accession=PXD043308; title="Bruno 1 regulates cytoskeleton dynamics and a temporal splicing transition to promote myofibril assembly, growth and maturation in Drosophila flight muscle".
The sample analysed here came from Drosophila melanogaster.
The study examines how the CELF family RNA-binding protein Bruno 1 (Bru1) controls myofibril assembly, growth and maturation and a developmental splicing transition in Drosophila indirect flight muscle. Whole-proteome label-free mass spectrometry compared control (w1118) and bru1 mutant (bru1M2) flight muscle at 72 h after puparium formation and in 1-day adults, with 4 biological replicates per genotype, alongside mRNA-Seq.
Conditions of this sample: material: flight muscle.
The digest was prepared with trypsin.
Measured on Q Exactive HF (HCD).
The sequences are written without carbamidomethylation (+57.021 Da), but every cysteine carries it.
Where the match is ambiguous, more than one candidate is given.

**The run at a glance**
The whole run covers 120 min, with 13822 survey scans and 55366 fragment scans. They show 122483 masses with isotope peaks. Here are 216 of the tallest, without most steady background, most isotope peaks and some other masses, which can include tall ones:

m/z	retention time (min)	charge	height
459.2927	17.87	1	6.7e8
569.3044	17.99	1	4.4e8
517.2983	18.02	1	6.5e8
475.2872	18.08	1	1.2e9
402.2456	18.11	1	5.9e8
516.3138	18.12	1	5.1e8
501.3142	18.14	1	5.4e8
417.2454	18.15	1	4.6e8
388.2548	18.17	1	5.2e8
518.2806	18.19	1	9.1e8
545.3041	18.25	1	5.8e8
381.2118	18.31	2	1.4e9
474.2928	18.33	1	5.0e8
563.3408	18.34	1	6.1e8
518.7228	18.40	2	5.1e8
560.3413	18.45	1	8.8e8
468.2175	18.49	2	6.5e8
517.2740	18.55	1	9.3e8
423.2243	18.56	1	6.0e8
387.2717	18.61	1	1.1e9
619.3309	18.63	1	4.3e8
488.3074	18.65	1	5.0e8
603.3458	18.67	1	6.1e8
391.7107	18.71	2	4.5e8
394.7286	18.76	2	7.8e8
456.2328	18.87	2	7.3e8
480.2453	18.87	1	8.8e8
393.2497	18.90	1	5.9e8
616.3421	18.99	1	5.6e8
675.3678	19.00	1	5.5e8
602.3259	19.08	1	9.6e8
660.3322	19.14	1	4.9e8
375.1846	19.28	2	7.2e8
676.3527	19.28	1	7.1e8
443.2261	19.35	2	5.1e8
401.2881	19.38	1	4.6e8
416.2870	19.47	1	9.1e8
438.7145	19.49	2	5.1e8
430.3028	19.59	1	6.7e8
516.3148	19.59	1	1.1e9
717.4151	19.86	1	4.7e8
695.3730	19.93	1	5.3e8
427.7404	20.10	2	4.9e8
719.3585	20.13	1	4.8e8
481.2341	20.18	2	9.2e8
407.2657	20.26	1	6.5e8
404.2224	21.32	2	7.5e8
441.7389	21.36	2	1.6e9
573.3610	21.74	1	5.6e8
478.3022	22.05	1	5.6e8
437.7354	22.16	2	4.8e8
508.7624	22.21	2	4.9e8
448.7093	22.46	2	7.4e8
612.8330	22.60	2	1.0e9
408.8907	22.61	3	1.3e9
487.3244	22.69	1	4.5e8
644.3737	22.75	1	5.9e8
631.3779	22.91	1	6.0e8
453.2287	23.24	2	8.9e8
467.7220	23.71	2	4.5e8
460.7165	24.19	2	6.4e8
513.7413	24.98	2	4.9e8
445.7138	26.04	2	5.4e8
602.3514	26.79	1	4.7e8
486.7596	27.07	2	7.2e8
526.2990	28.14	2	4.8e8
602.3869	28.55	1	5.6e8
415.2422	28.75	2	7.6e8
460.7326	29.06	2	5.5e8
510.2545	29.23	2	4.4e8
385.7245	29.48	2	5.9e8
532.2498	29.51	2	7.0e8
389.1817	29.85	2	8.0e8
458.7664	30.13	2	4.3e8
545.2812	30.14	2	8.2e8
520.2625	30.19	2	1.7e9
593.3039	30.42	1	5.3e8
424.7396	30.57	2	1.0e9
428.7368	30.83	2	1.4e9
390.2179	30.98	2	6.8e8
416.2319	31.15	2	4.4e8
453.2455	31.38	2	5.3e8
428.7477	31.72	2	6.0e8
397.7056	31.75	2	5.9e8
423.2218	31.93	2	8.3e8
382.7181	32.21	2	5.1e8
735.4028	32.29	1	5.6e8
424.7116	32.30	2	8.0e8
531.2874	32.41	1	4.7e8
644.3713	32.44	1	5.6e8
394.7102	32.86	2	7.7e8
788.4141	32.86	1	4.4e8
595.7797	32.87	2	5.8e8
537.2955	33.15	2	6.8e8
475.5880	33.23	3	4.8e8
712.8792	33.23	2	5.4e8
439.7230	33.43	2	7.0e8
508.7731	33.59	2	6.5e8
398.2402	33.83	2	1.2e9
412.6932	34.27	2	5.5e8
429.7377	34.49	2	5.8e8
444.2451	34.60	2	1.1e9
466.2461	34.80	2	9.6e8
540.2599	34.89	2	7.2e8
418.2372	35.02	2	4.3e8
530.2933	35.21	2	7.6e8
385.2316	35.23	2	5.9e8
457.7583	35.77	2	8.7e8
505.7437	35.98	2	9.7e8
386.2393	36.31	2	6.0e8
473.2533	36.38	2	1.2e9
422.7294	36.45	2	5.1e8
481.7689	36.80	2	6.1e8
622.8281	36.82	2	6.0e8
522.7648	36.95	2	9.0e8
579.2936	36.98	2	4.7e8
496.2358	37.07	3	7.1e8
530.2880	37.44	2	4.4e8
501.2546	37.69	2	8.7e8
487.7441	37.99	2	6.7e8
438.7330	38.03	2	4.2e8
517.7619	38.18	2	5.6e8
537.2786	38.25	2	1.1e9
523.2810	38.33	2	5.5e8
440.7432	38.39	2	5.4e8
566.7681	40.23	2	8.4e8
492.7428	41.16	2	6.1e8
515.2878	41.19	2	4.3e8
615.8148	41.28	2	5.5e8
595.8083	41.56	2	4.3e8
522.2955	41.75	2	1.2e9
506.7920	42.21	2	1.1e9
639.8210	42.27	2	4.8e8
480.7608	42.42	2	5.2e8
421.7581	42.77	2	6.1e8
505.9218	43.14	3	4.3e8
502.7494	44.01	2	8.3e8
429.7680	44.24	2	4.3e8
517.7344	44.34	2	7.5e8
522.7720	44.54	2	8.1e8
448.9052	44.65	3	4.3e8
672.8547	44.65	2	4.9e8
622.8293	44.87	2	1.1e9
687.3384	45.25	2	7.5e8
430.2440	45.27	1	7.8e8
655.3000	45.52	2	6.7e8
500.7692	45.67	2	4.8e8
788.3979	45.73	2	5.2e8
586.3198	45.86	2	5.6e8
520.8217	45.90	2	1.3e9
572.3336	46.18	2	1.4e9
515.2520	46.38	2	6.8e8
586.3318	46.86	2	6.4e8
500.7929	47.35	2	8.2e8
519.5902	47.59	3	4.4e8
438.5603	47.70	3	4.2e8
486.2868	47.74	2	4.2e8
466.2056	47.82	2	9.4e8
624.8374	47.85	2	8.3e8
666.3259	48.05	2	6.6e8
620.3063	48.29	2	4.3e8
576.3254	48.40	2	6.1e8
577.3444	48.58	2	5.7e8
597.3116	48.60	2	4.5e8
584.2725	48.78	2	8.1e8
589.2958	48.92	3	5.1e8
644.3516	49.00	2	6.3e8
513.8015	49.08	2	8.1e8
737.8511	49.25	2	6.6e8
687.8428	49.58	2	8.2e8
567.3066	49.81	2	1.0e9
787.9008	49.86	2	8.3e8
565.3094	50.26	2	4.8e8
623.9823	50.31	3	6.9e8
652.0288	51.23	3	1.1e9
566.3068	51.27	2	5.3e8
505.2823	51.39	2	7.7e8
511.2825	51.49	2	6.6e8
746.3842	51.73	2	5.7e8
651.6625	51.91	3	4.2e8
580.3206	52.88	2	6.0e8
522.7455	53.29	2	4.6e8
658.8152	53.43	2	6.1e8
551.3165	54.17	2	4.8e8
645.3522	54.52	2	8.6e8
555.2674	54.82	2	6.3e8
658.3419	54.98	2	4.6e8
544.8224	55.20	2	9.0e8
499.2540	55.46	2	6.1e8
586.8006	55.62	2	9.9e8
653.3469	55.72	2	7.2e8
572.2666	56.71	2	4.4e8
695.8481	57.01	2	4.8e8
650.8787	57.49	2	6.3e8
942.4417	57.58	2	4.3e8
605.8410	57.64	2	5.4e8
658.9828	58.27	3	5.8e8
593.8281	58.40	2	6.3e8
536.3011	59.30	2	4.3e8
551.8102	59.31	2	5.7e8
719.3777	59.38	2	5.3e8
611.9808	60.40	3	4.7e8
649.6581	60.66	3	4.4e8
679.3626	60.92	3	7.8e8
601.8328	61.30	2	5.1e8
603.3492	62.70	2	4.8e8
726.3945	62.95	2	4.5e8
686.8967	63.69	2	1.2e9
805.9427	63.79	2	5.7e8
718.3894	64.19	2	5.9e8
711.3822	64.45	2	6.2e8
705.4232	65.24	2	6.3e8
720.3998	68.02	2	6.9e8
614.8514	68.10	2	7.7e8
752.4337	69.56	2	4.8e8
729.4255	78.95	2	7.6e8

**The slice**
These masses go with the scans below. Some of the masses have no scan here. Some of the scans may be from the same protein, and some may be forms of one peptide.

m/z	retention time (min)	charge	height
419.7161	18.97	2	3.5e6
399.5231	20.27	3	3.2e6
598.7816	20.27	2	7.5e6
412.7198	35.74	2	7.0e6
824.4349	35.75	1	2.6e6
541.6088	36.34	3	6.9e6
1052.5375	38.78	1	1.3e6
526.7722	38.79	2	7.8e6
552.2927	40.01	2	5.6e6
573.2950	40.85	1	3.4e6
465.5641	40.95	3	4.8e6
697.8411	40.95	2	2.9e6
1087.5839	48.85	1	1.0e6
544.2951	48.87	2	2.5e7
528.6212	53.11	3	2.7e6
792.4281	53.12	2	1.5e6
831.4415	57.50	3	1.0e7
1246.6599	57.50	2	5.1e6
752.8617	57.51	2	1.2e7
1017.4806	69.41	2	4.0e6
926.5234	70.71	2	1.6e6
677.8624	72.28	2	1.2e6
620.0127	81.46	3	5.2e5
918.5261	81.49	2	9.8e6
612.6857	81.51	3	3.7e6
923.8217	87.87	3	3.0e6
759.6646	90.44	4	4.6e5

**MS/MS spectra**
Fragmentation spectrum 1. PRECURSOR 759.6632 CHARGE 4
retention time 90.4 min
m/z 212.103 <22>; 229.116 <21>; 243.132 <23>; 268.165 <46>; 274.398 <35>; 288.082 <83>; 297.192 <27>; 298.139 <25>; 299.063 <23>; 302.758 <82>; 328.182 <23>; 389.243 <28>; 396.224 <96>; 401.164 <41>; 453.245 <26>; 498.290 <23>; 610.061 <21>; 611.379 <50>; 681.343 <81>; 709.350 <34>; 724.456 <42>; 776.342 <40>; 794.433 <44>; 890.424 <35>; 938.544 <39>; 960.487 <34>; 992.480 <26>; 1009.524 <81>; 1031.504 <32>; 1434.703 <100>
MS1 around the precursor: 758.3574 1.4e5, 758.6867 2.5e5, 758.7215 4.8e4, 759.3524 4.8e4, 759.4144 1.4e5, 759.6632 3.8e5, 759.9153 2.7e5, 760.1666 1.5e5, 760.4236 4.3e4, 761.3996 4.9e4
Leading candidate: LGIVDLLVDPLGPGLQPAEQNTIEYLEK with an M+1 precursor, moderate or LGIVDLLVDPLGPGLQ(+0.98)PAEQNTIEYLEK, very low
The 1 Da shift has two readings: isotope or deamidation.
Ions assigned (first sequence):
1434.703 → y12
396.224 → internal-PGLQ
1009.524 → y8
681.343 → y5
611.379 → b6
268.165 → internal-PLG
794.433 → y6
724.456 → b7
938.544 → b9
709.350 → y12-NH3 2+
389.243 → y3
992.480 → y8-NH3
298.139 → internal-PAE
498.290 → b5
243.132 → internal-IE
212.103 → internal-GPG
229.116 → internal-DL

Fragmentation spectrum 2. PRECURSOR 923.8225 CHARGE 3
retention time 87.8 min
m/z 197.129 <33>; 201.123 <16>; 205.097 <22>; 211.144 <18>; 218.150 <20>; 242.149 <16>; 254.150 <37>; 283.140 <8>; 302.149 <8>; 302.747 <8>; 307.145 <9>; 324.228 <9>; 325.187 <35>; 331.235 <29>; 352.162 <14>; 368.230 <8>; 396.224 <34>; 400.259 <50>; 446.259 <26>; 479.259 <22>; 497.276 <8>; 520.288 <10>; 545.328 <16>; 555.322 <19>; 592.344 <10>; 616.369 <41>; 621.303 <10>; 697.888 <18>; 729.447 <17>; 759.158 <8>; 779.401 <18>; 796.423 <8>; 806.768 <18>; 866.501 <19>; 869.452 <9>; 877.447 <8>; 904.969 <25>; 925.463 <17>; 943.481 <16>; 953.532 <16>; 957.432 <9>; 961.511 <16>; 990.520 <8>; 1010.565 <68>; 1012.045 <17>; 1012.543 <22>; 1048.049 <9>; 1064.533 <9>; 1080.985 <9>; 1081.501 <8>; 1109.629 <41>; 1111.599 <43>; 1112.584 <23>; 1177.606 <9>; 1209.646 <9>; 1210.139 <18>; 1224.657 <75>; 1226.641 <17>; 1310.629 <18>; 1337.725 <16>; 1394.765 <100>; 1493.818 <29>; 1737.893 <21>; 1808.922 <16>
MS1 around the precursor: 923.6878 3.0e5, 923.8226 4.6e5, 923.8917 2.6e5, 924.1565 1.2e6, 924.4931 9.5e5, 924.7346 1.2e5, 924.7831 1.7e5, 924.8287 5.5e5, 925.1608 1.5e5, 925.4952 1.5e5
Leading candidate: FGFPVGAATLADEVGIDVGSHIAVDLAK, very high
Ions assigned:
1394.765 → y14
1224.657 → y12
1010.565 → y10
1111.599 → y23 2+
1109.629 → y11
616.369 → y6
254.150 → internal-PVG
325.187 → internal-PVGA
396.224 → internal-PVGAA
197.129 → internal-PV
1493.818 → y15
331.235 → y3
446.259 → y4
904.969 → y18 2+
1012.543 → y20 2+ M+1
205.097 → b2
1737.893 → y17
218.150 → y2
866.501 → y8
555.322 → y11 2+
806.768 → y25 3+
1210.139 → y25 2+ M+1
697.888 → y14 2+
729.447 → y7
1012.045 → y20 2+
1808.922 → y18
545.328 → y5
953.532 → y9
961.511 → b10
201.123 → y2-NH3
1337.725 → y13
352.162 → b3
1209.646 → y25 2+
869.452 → y17 2+
302.149 → internal-GFP
497.276 → y10-NH3 2+

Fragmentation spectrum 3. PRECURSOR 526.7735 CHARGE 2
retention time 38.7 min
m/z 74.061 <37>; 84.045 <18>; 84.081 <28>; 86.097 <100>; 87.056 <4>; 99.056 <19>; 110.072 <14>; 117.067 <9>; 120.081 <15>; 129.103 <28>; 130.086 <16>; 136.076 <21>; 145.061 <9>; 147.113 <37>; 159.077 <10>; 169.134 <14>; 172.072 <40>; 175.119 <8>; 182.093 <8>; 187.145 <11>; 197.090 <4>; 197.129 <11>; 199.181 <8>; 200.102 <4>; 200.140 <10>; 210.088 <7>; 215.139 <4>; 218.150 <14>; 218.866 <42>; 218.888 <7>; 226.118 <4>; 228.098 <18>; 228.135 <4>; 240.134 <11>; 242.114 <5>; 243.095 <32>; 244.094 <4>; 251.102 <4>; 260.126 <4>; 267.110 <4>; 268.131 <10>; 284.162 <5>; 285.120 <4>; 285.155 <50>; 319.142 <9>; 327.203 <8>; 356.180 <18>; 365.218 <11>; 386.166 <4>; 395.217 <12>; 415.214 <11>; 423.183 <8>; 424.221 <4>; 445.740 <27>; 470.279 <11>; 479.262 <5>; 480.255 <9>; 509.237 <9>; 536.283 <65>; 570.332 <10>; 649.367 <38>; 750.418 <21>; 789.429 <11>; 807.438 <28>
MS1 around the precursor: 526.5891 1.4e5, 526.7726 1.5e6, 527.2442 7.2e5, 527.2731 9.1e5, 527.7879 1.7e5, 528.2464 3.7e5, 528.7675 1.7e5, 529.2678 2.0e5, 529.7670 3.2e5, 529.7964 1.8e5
Leading candidate: GSTGTLGNFAK, very high
Ions assigned:
86.097 → imm(L/I)
536.283 → y5
285.155 → internal-LGN
172.072 → internal-GN
649.367 → y6
74.061 → imm(T)
147.113 → y1
129.103 → y1-H2O
84.081 → imm(K-NH3)
807.438 → y8
445.740 → y9-H2O 2+
750.418 → y7
228.098 → b3-H2O
130.086 → y1-NH3
120.081 → imm(F)
218.150 → y2
395.217 → y8-H2O 2+
187.145 → internal-TL-CO
365.218 → y3
789.429 → y8-H2O
197.129 → internal-TL-H2O
159.077 → internal-TG
200.140 → y2-H2O
117.067 → a2
319.142 → internal-GNF
145.061 → b2
242.114 → internal-TGT-H2O
479.262 → y4
215.139 → internal-TL
285.120 → b4-H2O
87.056 → imm(N)
260.126 → internal-TGT
386.166 → b5-H2O

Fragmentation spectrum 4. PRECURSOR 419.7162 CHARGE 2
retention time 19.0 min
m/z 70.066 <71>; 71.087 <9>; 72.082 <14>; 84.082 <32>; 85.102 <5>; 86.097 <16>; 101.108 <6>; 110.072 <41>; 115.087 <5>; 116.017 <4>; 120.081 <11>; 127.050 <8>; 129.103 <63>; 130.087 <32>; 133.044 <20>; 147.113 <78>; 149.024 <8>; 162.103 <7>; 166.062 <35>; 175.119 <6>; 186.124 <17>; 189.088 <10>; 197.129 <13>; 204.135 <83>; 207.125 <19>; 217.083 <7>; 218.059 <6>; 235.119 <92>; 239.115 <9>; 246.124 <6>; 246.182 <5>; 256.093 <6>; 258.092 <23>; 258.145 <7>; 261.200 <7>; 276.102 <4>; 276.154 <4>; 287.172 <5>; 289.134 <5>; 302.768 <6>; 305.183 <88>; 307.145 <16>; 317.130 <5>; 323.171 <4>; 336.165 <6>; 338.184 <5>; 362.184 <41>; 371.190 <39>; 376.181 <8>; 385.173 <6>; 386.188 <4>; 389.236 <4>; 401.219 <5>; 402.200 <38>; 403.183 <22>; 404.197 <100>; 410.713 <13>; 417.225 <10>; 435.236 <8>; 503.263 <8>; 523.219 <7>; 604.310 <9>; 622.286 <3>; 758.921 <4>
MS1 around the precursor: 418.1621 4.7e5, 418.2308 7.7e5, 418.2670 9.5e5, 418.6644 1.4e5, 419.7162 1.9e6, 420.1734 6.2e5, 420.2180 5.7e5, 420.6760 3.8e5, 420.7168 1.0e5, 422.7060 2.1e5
Leading candidate: PHTVPCK, very high
Ions assigned:
404.197 → y3
235.119 → b2
147.113 → y1
70.066 → imm(P)
129.103 → y1-H2O
110.072 → imm(H)
362.184 → y6-H2O 2+
371.190 → y6 2+
130.087 → y1-NH3
84.082 → imm(K-NH3)
258.092 → internal-PC
133.044 → imm(C(cam))
207.125 → a2
307.145 → y2
72.082 → imm(V)
197.129 → internal-VP
410.713 → precursor-H2O 2+
417.225 → b4-H2O
239.115 → internal-HT
604.310 → y5
435.236 → b4
503.263 → y4
101.108 → imm(K)
336.165 → b3
338.184 → internal-HTV
289.134 → y2-H2O
386.188 → y3-H2O

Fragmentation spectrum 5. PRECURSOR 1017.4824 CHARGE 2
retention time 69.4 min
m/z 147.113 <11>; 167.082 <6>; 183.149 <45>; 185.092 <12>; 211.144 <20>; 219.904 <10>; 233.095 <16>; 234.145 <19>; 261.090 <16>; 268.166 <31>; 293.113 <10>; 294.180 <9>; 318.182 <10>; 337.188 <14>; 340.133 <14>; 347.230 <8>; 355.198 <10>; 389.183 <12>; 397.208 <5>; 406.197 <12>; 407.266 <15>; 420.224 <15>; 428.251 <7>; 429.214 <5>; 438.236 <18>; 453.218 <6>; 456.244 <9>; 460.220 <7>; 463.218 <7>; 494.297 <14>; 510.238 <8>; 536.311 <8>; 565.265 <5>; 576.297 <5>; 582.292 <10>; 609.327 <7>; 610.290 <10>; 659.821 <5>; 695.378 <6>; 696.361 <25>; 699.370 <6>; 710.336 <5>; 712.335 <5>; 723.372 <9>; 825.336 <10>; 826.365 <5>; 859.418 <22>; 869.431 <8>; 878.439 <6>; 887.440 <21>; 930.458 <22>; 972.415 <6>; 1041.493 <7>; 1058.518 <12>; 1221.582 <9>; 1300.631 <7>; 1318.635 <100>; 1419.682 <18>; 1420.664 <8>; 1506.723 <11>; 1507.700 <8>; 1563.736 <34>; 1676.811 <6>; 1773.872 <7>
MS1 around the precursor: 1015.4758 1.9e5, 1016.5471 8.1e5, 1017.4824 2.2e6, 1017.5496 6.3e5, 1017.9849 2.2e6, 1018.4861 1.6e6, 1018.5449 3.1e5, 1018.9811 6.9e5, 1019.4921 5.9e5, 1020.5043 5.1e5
Leading candidate: EMPLGSTPYQAYSDFLSK, very high
Ions assigned:
1318.635 → y11
183.149 → internal-PL-CO
1563.736 → y14
268.166 → internal-PLG
696.361 → y6
930.458 → y8
859.418 → y7
887.440 → y16 2+
211.144 → internal-PL
234.145 → y2
1419.682 → y12
261.090 → b2
233.095 → a2
494.297 → y4
340.133 → b3-H2O
1058.518 → y9
389.183 → internal-PYQ
1506.723 → y13
147.113 → y1
355.198 → internal-PLGS
1221.582 → y10
456.244 → internal-PLGST
347.230 → y3
510.238 → b5-H2O
1300.631 → y11-H2O
609.327 → y5
1041.493 → y9-NH3
1773.872 → y16
460.220 → internal-PYQA
463.218 → internal-SDFL
453.218 → b4-H2O
878.439 → y16-H2O 2+
1676.811 → y15
659.821 → y11 2+

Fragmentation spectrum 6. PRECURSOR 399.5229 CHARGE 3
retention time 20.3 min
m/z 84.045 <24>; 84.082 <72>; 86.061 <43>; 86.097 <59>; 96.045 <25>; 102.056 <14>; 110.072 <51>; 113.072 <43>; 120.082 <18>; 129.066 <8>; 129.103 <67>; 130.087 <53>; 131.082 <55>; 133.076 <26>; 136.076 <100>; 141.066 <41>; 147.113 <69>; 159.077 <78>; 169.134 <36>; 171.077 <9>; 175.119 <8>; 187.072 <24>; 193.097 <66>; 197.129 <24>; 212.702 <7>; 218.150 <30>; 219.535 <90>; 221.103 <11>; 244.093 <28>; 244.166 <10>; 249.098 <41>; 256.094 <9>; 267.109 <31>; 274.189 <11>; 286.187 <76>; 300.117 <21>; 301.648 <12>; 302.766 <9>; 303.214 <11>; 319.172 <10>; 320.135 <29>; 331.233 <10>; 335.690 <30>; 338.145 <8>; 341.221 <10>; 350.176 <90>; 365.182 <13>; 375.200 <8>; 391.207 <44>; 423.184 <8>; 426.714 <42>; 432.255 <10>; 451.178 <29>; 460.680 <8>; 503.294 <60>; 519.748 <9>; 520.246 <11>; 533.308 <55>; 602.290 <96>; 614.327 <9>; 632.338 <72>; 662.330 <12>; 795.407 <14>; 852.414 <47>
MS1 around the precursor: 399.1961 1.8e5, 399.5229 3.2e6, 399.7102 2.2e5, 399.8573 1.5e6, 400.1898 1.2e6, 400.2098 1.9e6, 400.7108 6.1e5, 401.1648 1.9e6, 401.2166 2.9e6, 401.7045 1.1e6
Leading candidate: GTDAGYEAERK, very high
Ions assigned:
136.076 → imm(Y)
159.077 → b2
286.187 → y2-NH3
84.082 → imm(K-NH3)
632.338 → y5
147.113 → y1
129.103 → y1-H2O
503.294 → y4
131.082 → a2
130.087 → y1-NH3
852.414 → y7
426.714 → y7 2+
141.066 → b2-H2O
244.093 → internal-DAG
84.045 → imm(E-H2O)
795.407 → y6
102.056 → imm(E)
303.214 → y2
520.246 → y9 2+ M+1
432.255 → y3
256.094 → b3-H2O
519.748 → y9 2+
614.327 → y5-H2O

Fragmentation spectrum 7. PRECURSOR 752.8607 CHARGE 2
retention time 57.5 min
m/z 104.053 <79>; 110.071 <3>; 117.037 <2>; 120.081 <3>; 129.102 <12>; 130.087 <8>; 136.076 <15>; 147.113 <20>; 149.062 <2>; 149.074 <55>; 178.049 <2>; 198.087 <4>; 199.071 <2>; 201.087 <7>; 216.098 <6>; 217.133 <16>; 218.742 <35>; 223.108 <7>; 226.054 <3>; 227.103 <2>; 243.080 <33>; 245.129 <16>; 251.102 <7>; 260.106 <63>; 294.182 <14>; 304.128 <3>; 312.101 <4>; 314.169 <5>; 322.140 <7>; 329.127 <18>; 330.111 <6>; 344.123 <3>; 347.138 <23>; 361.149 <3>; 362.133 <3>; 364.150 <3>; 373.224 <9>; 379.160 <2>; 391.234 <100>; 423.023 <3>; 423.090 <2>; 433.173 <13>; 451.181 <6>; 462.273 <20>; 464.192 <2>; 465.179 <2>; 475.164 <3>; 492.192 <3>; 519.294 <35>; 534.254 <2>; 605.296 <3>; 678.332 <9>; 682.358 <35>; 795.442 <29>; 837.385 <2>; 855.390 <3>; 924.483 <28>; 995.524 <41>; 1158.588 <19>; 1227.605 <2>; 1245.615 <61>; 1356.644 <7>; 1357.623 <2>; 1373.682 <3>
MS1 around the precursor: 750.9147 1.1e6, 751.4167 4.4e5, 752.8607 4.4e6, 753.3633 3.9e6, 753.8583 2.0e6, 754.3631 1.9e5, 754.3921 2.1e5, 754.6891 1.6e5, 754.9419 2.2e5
Leading candidate: MQSYAELYGAPFK, very high
Ions assigned:
391.234 → y3
104.053 → imm(M)
260.106 → b2
1245.615 → y11
995.524 → y9
682.358 → y6
519.294 → y5
243.080 → b2-NH3
795.442 → y7
924.483 → y8
347.138 → b3
462.273 → y4
147.113 → y1
1158.588 → y10
329.127 → b3-H2O
245.129 → internal-PF
217.133 → internal-PF-CO
136.076 → imm(Y)
294.182 → y2
129.102 → y1-H2O
678.332 → y12-H2O 2+
373.224 → y3-H2O
130.087 → y1-NH3
1356.644 → y12-NH3
223.108 → internal-SY-CO
322.140 → internal-SYA
251.102 → internal-SY
201.087 → internal-AE
216.098 → internal-QS
330.111 → b3-NH3
451.181 → internal-SYAE
314.169 → internal-AEL
198.087 → internal-QS-H2O
120.081 → imm(F)
361.149 → internal-QSY-H2O
304.128 → internal-SYA-H2O
364.150 → internal-YAE
1373.682 → y12
492.192 → b4-H2O
1227.605 → y11-H2O
379.160 → internal-QSY

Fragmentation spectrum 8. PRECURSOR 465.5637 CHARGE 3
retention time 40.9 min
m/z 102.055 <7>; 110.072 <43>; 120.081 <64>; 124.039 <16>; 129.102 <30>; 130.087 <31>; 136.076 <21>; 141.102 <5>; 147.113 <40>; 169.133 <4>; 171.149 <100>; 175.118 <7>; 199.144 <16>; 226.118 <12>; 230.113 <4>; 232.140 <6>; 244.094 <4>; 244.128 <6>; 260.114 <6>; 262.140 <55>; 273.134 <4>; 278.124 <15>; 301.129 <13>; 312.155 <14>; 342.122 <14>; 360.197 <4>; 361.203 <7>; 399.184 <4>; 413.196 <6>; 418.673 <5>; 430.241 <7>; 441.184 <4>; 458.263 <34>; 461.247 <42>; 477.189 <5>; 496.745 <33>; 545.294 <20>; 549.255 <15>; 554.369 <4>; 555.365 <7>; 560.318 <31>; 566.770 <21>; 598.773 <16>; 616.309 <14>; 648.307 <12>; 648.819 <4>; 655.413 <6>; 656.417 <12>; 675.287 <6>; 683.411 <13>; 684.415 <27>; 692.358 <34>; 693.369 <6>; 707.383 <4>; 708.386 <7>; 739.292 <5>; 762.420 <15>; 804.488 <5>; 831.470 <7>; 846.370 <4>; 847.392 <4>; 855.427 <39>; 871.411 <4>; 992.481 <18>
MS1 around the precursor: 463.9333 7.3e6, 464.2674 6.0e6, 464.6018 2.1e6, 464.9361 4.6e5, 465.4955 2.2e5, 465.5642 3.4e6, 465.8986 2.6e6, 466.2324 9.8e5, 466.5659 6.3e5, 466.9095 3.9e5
Leading candidate: VVGM(+15.99)HYFSPVDK, very high
Ions assigned:
171.149 → a2
120.081 → imm(F)
262.140 → y2
110.072 → imm(H)
147.113 → y1
855.427 → y7
458.263 → y4
692.358 → y6
496.745 → y8 2+
130.087 → y1-NH3
129.102 → y1-H2O
136.076 → imm(Y)
545.294 → y5
992.481 → y8
199.144 → b2
598.773 → y10 2+
616.309 → y11-CH4SO 2+
312.155 → internal-PVD
342.122 → internal-GM(+15.99)H
301.129 → internal-HY
648.307 → y11 2+
361.203 → y3
244.128 → y2-H2O
273.134 → internal-HY-CO
399.184 → internal-SPVD

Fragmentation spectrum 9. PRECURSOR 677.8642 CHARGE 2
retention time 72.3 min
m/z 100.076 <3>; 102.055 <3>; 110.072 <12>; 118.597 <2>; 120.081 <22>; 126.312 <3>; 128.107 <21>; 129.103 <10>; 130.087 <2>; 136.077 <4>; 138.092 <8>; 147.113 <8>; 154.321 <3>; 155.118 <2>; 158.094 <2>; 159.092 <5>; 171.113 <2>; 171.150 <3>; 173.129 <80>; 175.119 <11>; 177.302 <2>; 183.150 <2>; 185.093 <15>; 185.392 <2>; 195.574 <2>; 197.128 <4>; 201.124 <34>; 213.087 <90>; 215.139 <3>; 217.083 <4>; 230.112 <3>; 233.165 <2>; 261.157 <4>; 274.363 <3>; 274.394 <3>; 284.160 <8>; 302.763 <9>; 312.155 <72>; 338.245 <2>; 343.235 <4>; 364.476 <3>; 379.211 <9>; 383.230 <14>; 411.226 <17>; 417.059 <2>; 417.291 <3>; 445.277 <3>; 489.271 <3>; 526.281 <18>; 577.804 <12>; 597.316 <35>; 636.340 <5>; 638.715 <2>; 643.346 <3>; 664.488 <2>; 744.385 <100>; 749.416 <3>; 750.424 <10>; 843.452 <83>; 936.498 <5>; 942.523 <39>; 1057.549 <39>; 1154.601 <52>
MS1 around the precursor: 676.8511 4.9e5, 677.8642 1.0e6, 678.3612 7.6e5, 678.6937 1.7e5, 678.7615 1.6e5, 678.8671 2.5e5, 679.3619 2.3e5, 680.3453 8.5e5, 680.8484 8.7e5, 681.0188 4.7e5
Leading candidate: VTPDVVFAFGFR, very high
Ions assigned:
744.385 → y6
213.087 → internal-PD
843.452 → y7
173.129 → a2
312.155 → internal-PDV
1154.601 → y10
942.523 → y8
1057.549 → y9
597.316 → y5
201.124 → b2
120.081 → imm(F)
526.281 → y4
411.226 → internal-PDVV
185.093 → internal-PD-CO
577.804 → y10 2+
175.119 → y1
379.211 → y3
158.094 → y1-NH3

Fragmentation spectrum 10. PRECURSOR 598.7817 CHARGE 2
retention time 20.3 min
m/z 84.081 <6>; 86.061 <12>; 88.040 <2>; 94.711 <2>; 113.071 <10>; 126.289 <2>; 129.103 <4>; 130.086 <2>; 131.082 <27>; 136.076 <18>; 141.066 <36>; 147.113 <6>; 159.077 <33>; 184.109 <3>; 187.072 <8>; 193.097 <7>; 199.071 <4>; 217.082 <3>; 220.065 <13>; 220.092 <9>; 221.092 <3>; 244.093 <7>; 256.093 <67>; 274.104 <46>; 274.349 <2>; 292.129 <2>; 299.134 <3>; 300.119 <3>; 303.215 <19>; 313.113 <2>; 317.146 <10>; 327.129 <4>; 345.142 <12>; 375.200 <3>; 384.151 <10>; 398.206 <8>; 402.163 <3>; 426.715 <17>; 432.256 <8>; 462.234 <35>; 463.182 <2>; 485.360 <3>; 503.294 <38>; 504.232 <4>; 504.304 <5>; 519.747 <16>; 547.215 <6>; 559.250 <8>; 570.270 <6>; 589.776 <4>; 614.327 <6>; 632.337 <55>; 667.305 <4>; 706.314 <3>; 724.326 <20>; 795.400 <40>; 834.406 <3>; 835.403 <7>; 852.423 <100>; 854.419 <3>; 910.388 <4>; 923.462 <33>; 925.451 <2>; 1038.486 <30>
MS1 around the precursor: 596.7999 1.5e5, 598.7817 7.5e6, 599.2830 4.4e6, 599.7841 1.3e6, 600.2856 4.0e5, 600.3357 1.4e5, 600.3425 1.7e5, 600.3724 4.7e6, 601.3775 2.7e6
Same neutral mass as scan 6, at another charge and at about the same time. The peaks in common include scan 6's y2, y3, y4, y5, y6, y7, y7 2+ and y9 2+.
Leading candidate: GTDAGYEAERK, very high
Ions assigned:
852.423 → y7
256.093 → b3-H2O
632.337 → y5
274.104 → b3
795.400 → y6
503.294 → y4
141.066 → b2-H2O
462.234 → y8 2+
923.462 → y8
159.077 → b2
1038.486 → y9
131.082 → a2
303.215 → y2
136.076 → imm(Y)
426.715 → y7 2+
519.747 → y9 2+
345.142 → b4
384.151 → b5-H2O
317.146 → a4
187.072 → internal-DA
432.256 → y3
398.206 → y6 2+
835.403 → y7-NH3
193.097 → internal-GY-CO
244.093 → internal-DAG
147.113 → y1
84.081 → imm(K-NH3)
547.215 → b6-H2O
570.270 → y10 2+
614.327 → y5-H2O
327.129 → b4-H2O
199.071 → internal-TD-H2O
589.776 → precursor-H2O 2+
129.103 → y1-H2O
217.082 → internal-TD
834.406 → y7-H2O
221.092 → internal-GY
402.163 → b5
292.129 → internal-AGY
88.040 → imm(D)
130.086 → y1-NH3

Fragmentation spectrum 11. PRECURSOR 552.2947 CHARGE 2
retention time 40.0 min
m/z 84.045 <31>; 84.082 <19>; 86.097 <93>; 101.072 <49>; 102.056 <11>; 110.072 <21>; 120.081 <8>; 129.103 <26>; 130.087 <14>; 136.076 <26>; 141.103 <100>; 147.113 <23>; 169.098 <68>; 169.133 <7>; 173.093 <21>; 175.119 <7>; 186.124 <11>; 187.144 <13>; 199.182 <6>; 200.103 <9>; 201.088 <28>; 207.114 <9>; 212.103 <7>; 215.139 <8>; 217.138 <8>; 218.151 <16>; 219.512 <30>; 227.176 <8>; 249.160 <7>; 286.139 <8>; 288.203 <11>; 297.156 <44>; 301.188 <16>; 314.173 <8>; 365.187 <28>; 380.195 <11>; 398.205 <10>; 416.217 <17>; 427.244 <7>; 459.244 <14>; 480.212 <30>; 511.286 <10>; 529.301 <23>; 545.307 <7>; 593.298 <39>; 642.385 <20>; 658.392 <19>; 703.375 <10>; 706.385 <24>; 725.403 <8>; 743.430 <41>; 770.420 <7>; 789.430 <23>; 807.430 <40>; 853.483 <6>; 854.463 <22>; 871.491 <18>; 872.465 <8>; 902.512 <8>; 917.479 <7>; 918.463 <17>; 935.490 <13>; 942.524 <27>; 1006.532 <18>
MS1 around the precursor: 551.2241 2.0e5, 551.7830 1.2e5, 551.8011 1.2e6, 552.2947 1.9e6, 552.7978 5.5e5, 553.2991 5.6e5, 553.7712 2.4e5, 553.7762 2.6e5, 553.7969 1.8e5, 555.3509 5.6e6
Leading candidate: PAQTLLDM(+15.99)AK, very high
Ions assigned:
141.103 → a2
86.097 → imm(L/I)
169.098 → b2
101.072 → imm(Q)
297.156 → b3
743.430 → y7-CH4SO
807.430 → y7
593.298 → y5
84.045 → imm(Q-NH3)
480.212 → y4
365.187 → y3
942.524 → y9-CH4SO
129.103 → y1-H2O
706.385 → y6
147.113 → y1
529.301 → y5-CH4SO
642.385 → y6-CH4SO
84.082 → imm(K-NH3)
1006.532 → y9
871.491 → y8-CH4SO
918.463 → y8-NH3
416.217 → y4-CH4SO
301.188 → y3-CH4SO
218.151 → y2
130.087 → y1-NH3
459.244 → y8-H2O 2+
187.144 → internal-TL-CO
935.490 → y8
380.195 → b4-H2O
398.205 → b4
511.286 → b5
200.103 → internal-AQ
215.139 → internal-TL
227.176 → internal-LL
917.479 → y8-H2O
199.182 → internal-LL-CO

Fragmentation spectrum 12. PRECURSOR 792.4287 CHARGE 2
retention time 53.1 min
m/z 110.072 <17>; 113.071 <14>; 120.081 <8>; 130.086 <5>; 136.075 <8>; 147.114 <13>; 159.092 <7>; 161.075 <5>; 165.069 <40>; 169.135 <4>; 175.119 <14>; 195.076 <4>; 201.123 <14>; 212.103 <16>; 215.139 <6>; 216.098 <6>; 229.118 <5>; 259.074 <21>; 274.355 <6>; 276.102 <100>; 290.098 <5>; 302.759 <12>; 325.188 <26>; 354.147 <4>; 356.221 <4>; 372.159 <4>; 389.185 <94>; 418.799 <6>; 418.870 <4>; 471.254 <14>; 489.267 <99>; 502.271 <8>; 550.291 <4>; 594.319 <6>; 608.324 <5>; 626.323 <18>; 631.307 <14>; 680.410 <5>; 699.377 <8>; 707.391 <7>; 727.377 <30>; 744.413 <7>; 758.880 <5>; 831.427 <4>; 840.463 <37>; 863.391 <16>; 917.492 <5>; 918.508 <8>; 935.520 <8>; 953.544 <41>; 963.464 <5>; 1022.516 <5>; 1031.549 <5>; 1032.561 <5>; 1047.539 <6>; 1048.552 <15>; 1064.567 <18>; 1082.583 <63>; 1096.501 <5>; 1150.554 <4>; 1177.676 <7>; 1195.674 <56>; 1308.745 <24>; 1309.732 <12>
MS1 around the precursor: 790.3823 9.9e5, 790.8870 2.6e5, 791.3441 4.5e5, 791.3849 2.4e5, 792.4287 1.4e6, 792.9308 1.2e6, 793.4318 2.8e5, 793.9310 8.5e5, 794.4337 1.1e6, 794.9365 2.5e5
Leading candidate: M(+15.99)QLLEIITHPGTSK, very high
Ions assigned:
276.102 → b2
489.267 → y5
389.185 → b3
1082.583 → y10
1195.674 → y11
953.544 → y9
840.463 → y8
727.377 → y7
325.188 → b3-CH4SO
1308.745 → y12
259.074 → b2-NH3
626.323 → y6
1064.567 → y10-H2O
110.072 → imm(H)
212.103 → b2-CH4SO
471.254 → y5-H2O
631.307 → b5
147.114 → y1
502.271 → b4
935.520 → y9-H2O
1177.676 → y11-H2O
215.139 → internal-IT
608.324 → y6-H2O
130.086 → y1-NH3
356.221 → internal-LLE
372.159 → b3-NH3

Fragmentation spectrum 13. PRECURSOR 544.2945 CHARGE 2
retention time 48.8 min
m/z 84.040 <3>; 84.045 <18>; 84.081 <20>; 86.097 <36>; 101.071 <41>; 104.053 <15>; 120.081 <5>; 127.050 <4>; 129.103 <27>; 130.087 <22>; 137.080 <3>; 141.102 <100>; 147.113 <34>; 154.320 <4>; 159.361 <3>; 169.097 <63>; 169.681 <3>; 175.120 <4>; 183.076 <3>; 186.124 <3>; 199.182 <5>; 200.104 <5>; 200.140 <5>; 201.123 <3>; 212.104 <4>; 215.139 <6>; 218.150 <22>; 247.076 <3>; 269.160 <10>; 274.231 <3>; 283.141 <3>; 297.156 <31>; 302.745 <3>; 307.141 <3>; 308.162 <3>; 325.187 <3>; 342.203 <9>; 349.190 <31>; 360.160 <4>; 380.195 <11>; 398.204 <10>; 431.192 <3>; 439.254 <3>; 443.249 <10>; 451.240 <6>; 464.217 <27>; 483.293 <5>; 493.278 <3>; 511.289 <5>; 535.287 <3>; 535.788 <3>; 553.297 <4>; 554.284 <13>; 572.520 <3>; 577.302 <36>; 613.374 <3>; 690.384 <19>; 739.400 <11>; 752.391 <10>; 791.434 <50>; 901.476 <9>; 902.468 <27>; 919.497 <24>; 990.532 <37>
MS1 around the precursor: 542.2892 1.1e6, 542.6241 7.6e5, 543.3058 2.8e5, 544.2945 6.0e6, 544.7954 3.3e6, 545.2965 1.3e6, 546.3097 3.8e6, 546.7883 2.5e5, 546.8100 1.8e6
Against scan 11, this peptide measures about 16.00 Da lighter. Recurring here: that scan's b2, b3, b4, b5, y1 and y2. Shifted by that mass: that scan's y3 to 349.190, y4 to 464.217, y5 to 577.302, y6 to 690.384, y7 to 791.434.
Leading candidate: PAQTLLDMAK, very high
Ions assigned:
141.102 → a2
169.097 → b2
791.434 → y7
101.071 → imm(Q)
990.532 → y9
86.097 → imm(L/I)
577.302 → y5
147.113 → y1
349.190 → y3
297.156 → b3
902.468 → y8-NH3
464.217 → y4
129.103 → y1-H2O
919.497 → y8
130.087 → y1-NH3
218.150 → y2
84.081 → imm(K-NH3)
690.384 → y6
84.045 → imm(Q-NH3)
104.053 → imm(M)
739.400 → b7
380.195 → b4-H2O
443.249 → internal-TLLD
398.204 → b4
269.160 → a3
901.476 → y8-H2O
342.203 → internal-LLD
215.139 → internal-TL
451.240 → y8-H2O 2+
200.140 → y2-H2O
200.104 → internal-AQ
483.293 → a5
511.289 → b5
360.160 → internal-LDM
201.123 → y2-NH3
493.278 → b5-H2O
247.076 → internal-DM
535.788 → precursor-H2O 2+ M+1
535.287 → precursor-H2O 2+

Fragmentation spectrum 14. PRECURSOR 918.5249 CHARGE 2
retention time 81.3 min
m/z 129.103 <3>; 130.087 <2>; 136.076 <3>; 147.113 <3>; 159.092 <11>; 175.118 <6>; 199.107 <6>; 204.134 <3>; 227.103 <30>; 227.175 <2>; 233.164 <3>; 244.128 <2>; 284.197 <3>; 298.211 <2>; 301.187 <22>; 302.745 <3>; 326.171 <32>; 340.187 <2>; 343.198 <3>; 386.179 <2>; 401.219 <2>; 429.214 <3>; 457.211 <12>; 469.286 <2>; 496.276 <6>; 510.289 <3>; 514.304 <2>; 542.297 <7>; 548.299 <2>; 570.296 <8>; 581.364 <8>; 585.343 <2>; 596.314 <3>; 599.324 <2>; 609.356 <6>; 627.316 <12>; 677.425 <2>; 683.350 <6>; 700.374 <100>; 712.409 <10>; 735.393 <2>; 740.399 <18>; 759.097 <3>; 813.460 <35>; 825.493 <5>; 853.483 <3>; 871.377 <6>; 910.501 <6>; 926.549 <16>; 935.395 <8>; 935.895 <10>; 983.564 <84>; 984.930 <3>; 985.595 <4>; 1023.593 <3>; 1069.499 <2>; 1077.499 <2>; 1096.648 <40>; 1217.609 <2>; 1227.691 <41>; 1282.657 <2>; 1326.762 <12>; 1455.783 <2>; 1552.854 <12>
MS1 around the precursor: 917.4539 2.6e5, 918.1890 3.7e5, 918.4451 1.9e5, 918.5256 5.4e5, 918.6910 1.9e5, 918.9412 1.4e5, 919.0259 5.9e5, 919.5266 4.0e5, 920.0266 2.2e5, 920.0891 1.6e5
Leading candidate: LGLPEVMLGLLPGGGGTVR, very high
Ions assigned:
700.374 → y8
983.564 → y11
1227.691 → y13
1096.648 → y12
813.460 → y9
326.171 → internal-PEV
227.103 → internal-PE
740.399 → b7
926.549 → y10
1552.854 → y16
1326.762 → y14
627.316 → internal-PEVMLG
457.211 → internal-PEVM
712.409 → a7
581.364 → a6
570.296 → internal-PEVML
609.356 → b6
683.350 → y8-NH3
910.501 → b9
199.107 → internal-PE-CO
175.118 → y1
825.493 → a8
284.197 → b3
510.289 → b5
1023.593 → b10
853.483 → b8
227.175 → internal-LL
1455.783 → y15
340.187 → internal-LPE
401.219 → internal-VMLG

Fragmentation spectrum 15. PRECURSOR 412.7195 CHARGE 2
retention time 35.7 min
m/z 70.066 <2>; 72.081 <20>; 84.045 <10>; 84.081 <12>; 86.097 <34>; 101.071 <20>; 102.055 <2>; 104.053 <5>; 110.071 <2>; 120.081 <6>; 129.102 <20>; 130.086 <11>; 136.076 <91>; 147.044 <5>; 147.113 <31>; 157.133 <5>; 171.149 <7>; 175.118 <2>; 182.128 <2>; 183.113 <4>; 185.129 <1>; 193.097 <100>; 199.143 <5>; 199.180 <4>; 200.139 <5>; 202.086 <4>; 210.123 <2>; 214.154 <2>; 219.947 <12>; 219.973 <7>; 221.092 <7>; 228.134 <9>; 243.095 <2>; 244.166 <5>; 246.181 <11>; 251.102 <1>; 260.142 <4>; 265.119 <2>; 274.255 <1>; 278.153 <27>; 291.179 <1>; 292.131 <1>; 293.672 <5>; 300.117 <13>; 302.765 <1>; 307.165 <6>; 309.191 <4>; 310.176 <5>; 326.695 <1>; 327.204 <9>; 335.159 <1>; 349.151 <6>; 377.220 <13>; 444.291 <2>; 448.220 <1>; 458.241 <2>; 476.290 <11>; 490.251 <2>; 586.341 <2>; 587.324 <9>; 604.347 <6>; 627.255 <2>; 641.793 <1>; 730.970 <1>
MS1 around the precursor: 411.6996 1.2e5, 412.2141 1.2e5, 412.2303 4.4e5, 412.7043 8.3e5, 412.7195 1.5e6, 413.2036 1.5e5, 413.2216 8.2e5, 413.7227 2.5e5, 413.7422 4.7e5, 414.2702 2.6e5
Leading candidate: GYQVVMK, very high
Ions assigned:
193.097 → a2
136.076 → imm(Y)
147.113 → y1
278.153 → y2
72.081 → imm(V)
129.102 → y1-H2O
101.071 → imm(Q)
377.220 → y3
84.081 → imm(K-NH3)
130.086 → y1-NH3
476.290 → y4
84.045 → imm(Q-NH3)
228.134 → internal-QV
587.324 → y5-NH3
327.204 → internal-QVV
221.092 → b2
171.149 → internal-VV-CO
604.347 → y5
349.151 → b3
104.053 → imm(M)
200.139 → internal-QV-CO
199.143 → internal-VV
260.142 → y2-H2O
458.241 → internal-QVVM
292.131 → internal-YQ
448.220 → b4

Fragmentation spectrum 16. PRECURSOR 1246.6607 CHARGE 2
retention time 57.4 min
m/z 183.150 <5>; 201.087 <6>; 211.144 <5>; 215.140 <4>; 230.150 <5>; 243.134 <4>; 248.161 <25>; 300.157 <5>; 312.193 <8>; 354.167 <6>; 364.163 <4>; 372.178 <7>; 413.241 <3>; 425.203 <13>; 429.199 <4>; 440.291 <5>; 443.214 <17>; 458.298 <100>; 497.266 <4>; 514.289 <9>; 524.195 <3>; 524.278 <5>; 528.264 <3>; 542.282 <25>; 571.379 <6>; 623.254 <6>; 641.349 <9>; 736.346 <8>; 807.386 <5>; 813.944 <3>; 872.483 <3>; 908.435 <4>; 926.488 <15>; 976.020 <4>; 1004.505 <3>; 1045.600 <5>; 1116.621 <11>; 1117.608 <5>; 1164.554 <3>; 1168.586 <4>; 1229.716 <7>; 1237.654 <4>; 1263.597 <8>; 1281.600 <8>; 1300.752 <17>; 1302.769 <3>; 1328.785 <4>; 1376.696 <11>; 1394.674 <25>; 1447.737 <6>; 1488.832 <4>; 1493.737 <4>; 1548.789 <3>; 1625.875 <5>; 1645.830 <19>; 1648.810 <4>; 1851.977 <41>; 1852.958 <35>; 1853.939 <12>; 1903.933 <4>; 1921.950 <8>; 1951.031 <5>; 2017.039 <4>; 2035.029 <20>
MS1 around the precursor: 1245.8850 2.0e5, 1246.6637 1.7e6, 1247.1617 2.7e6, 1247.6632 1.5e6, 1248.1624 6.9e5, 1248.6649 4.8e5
Leading candidate: ELEAVVPEHCVIATNTSAIPITK, very high
Ions assigned:
458.298 → y4
1851.977 → y17
542.282 → b5
248.161 → y2
2035.029 → b19
443.214 → b4
926.488 → y17 2+
425.203 → b4-H2O
1376.696 → b12
1116.621 → y11
514.289 → a5
641.349 → b6
312.193 → internal-PIT
1263.597 → b11
736.346 → internal-PEHCVI
1921.950 → b18
372.178 → b3
1229.716 → y12
354.167 → b3-H2O
571.379 → y5
1447.737 → b13
201.087 → internal-EA
440.291 → y4-H2O
211.144 → internal-IP
524.278 → b5-H2O
183.150 → internal-IP-CO
230.150 → y2-H2O
300.157 → internal-EAV
1045.600 → y10
1951.031 → y18
1625.875 → y15
243.134 → b2
1488.832 → y14
976.020 → y18 2+
2017.039 → b19-H2O
215.140 → a2
1237.654 → precursor-H2O 2+
1328.785 → y13
364.163 → internal-PEH
1903.933 → b18-H2O
413.241 → internal-LEAV
524.195 → internal-PEHC
1004.505 → b9
1548.789 → b14
1164.554 → b10

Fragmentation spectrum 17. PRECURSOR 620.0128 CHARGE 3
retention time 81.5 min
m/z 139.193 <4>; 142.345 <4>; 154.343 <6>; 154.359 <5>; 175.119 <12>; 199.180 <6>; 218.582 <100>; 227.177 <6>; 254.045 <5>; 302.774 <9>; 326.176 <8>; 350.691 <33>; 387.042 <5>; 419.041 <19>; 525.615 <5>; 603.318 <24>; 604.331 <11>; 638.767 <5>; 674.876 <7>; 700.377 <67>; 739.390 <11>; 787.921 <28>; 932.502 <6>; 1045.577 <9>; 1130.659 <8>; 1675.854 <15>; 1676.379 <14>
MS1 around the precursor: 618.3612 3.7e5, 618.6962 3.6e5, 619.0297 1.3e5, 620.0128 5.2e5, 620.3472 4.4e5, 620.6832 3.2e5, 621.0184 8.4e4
Leading candidate: LGLPEVMLGLLPGGGGTVR and a sodium ion in place of a proton (+21.982 Da), position not fixed by the fragments, low
Ions assigned:
700.377 → y8
350.691 → y8 2+
787.921 → y16 2+
603.318 → y7
175.119 → y1
739.390 → y15 2+
1045.577 → b10
932.502 → b9
199.180 → internal-LL-CO
227.177 → internal-LL
525.615 → y16 3+

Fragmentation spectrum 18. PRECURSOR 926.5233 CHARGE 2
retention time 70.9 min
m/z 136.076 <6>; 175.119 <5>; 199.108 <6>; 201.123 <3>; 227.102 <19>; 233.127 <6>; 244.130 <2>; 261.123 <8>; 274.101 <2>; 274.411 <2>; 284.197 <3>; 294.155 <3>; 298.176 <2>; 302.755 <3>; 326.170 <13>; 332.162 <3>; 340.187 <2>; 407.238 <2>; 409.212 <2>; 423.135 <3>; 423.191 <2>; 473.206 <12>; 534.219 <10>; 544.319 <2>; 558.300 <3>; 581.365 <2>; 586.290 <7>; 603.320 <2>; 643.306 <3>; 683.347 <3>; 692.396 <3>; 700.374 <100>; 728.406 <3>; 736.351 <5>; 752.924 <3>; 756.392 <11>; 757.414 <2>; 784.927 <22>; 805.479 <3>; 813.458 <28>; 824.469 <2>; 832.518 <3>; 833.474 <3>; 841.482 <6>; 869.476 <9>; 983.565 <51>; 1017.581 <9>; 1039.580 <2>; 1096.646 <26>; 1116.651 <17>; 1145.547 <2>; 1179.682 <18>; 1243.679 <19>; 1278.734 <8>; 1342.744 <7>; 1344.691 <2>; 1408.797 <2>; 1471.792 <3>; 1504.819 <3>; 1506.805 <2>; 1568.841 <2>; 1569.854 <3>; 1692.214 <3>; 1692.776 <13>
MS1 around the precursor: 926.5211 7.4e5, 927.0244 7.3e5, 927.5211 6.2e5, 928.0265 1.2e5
Relative to scan 14, this peptide measures about 16.00 Da heavier. Shared peaks include that scan's b3, y1, y8, y9, y11 and y12. Shifted by that mass: scan 14's b7 to 756.392, b8 to 869.476, b10 to 1039.580, y13 to 1243.679, y14 to 1342.744.
Leading candidate: LGLPEVM(+15.99)LGLLPGGGGTVR, very high
Ions assigned:
700.374 → y8
983.565 → y11
813.458 → y9
1096.646 → y12
784.927 → y16 2+
1243.679 → y13
227.102 → internal-PE
1179.682 → y13-CH4SO
326.170 → internal-PEV
473.206 → internal-PEVM(+15.99)
756.392 → b7
869.476 → b8
586.290 → y7-NH3
1342.744 → y14
199.108 → internal-PE-CO
841.482 → a8
175.119 → y1
1569.854 → y16 M+1
692.396 → b7-CH4SO
683.347 → y8-NH3
1471.792 → y15
752.924 → y16-CH4SO 2+
284.197 → b3
805.479 → b8-CH4SO
201.123 → internal-TV
1568.841 → y16
407.238 → y9 2+
340.187 → internal-LPE
1039.580 → b10
603.320 → y7

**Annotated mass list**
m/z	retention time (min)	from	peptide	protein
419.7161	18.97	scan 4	PHTVPCK	RpS2
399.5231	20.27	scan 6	GTDAGYEAERK	Mtpalpha
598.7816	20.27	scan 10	GTDAGYEAERK	Mtpalpha
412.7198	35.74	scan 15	GYQVVMK	Mtpalpha
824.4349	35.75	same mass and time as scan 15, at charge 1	GYQVVMK	Mtpalpha
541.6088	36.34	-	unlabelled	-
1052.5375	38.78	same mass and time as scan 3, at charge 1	GSTGTLGNFAK	RpS2
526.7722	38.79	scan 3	GSTGTLGNFAK	RpS2
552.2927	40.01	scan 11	PAQTLLDM(+15.99)AK	Mtpalpha
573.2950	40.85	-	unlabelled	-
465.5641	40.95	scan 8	VVGM(+15.99)HYFSPVDK	Mtpalpha
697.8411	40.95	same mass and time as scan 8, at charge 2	VVGM(+15.99)HYFSPVDK	Mtpalpha
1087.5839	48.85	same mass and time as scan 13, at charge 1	PAQTLLDMAK	Mtpalpha
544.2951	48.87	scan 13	PAQTLLDMAK	Mtpalpha
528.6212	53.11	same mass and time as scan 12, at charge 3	M(+15.99)QLLEIITHPGTSK	Mtpalpha
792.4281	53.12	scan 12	M(+15.99)QLLEIITHPGTSK	Mtpalpha
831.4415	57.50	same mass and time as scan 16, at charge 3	ELEAVVPEHCVIATNTSAIPITK	Mtpalpha
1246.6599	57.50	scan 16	ELEAVVPEHCVIATNTSAIPITK	Mtpalpha
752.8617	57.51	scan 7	MQSYAELYGAPFK	Mtpalpha
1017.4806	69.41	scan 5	EMPLGSTPYQAYSDFLSK	RpS2
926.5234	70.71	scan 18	LGLPEVM(+15.99)LGLLPGGGGTVR	Mtpalpha
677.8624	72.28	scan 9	VTPDVVFAFGFR	RpS24
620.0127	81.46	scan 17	LGLPEVMLGLLPGGGGTVR with a sodium ion in place of a proton (+21.982 Da) (unlocalised) (only a guess)	Mtpalpha, if the peptide is right
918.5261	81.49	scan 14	LGLPEVMLGLLPGGGGTVR	Mtpalpha
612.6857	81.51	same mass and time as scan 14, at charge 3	LGLPEVMLGLLPGGGGTVR	Mtpalpha
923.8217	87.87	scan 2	FGFPVGAATLADEVGIDVGSHIAVDLAK	Mtpalpha
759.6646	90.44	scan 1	LGIVDLLVDPLGPGLQPAEQNTIEYLEK with an M+1 precursor (uncertain)	Mtpalpha

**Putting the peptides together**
- Scans 1, 2, 6, 7, 8, 10, 11, 12, 13, 14, 15, 16 and 18: 10 peptides of Trifunctional enzyme subunit alpha, mitochondrial (Mtpalpha, Q9V397). These scans cover residues 180-198, 226-253, 327-337, 396-402, 473-495, 506-531, 590-617 and 746-768 of its 783 residues. Scan 17 may belong here too.
- Scans 3, 4 and 5: 3 peptides of Small ribosomal subunit protein uS5 (RpS2, P31009). These scans cover residues 160-166, 211-221 and 241-258 of its 267 residues.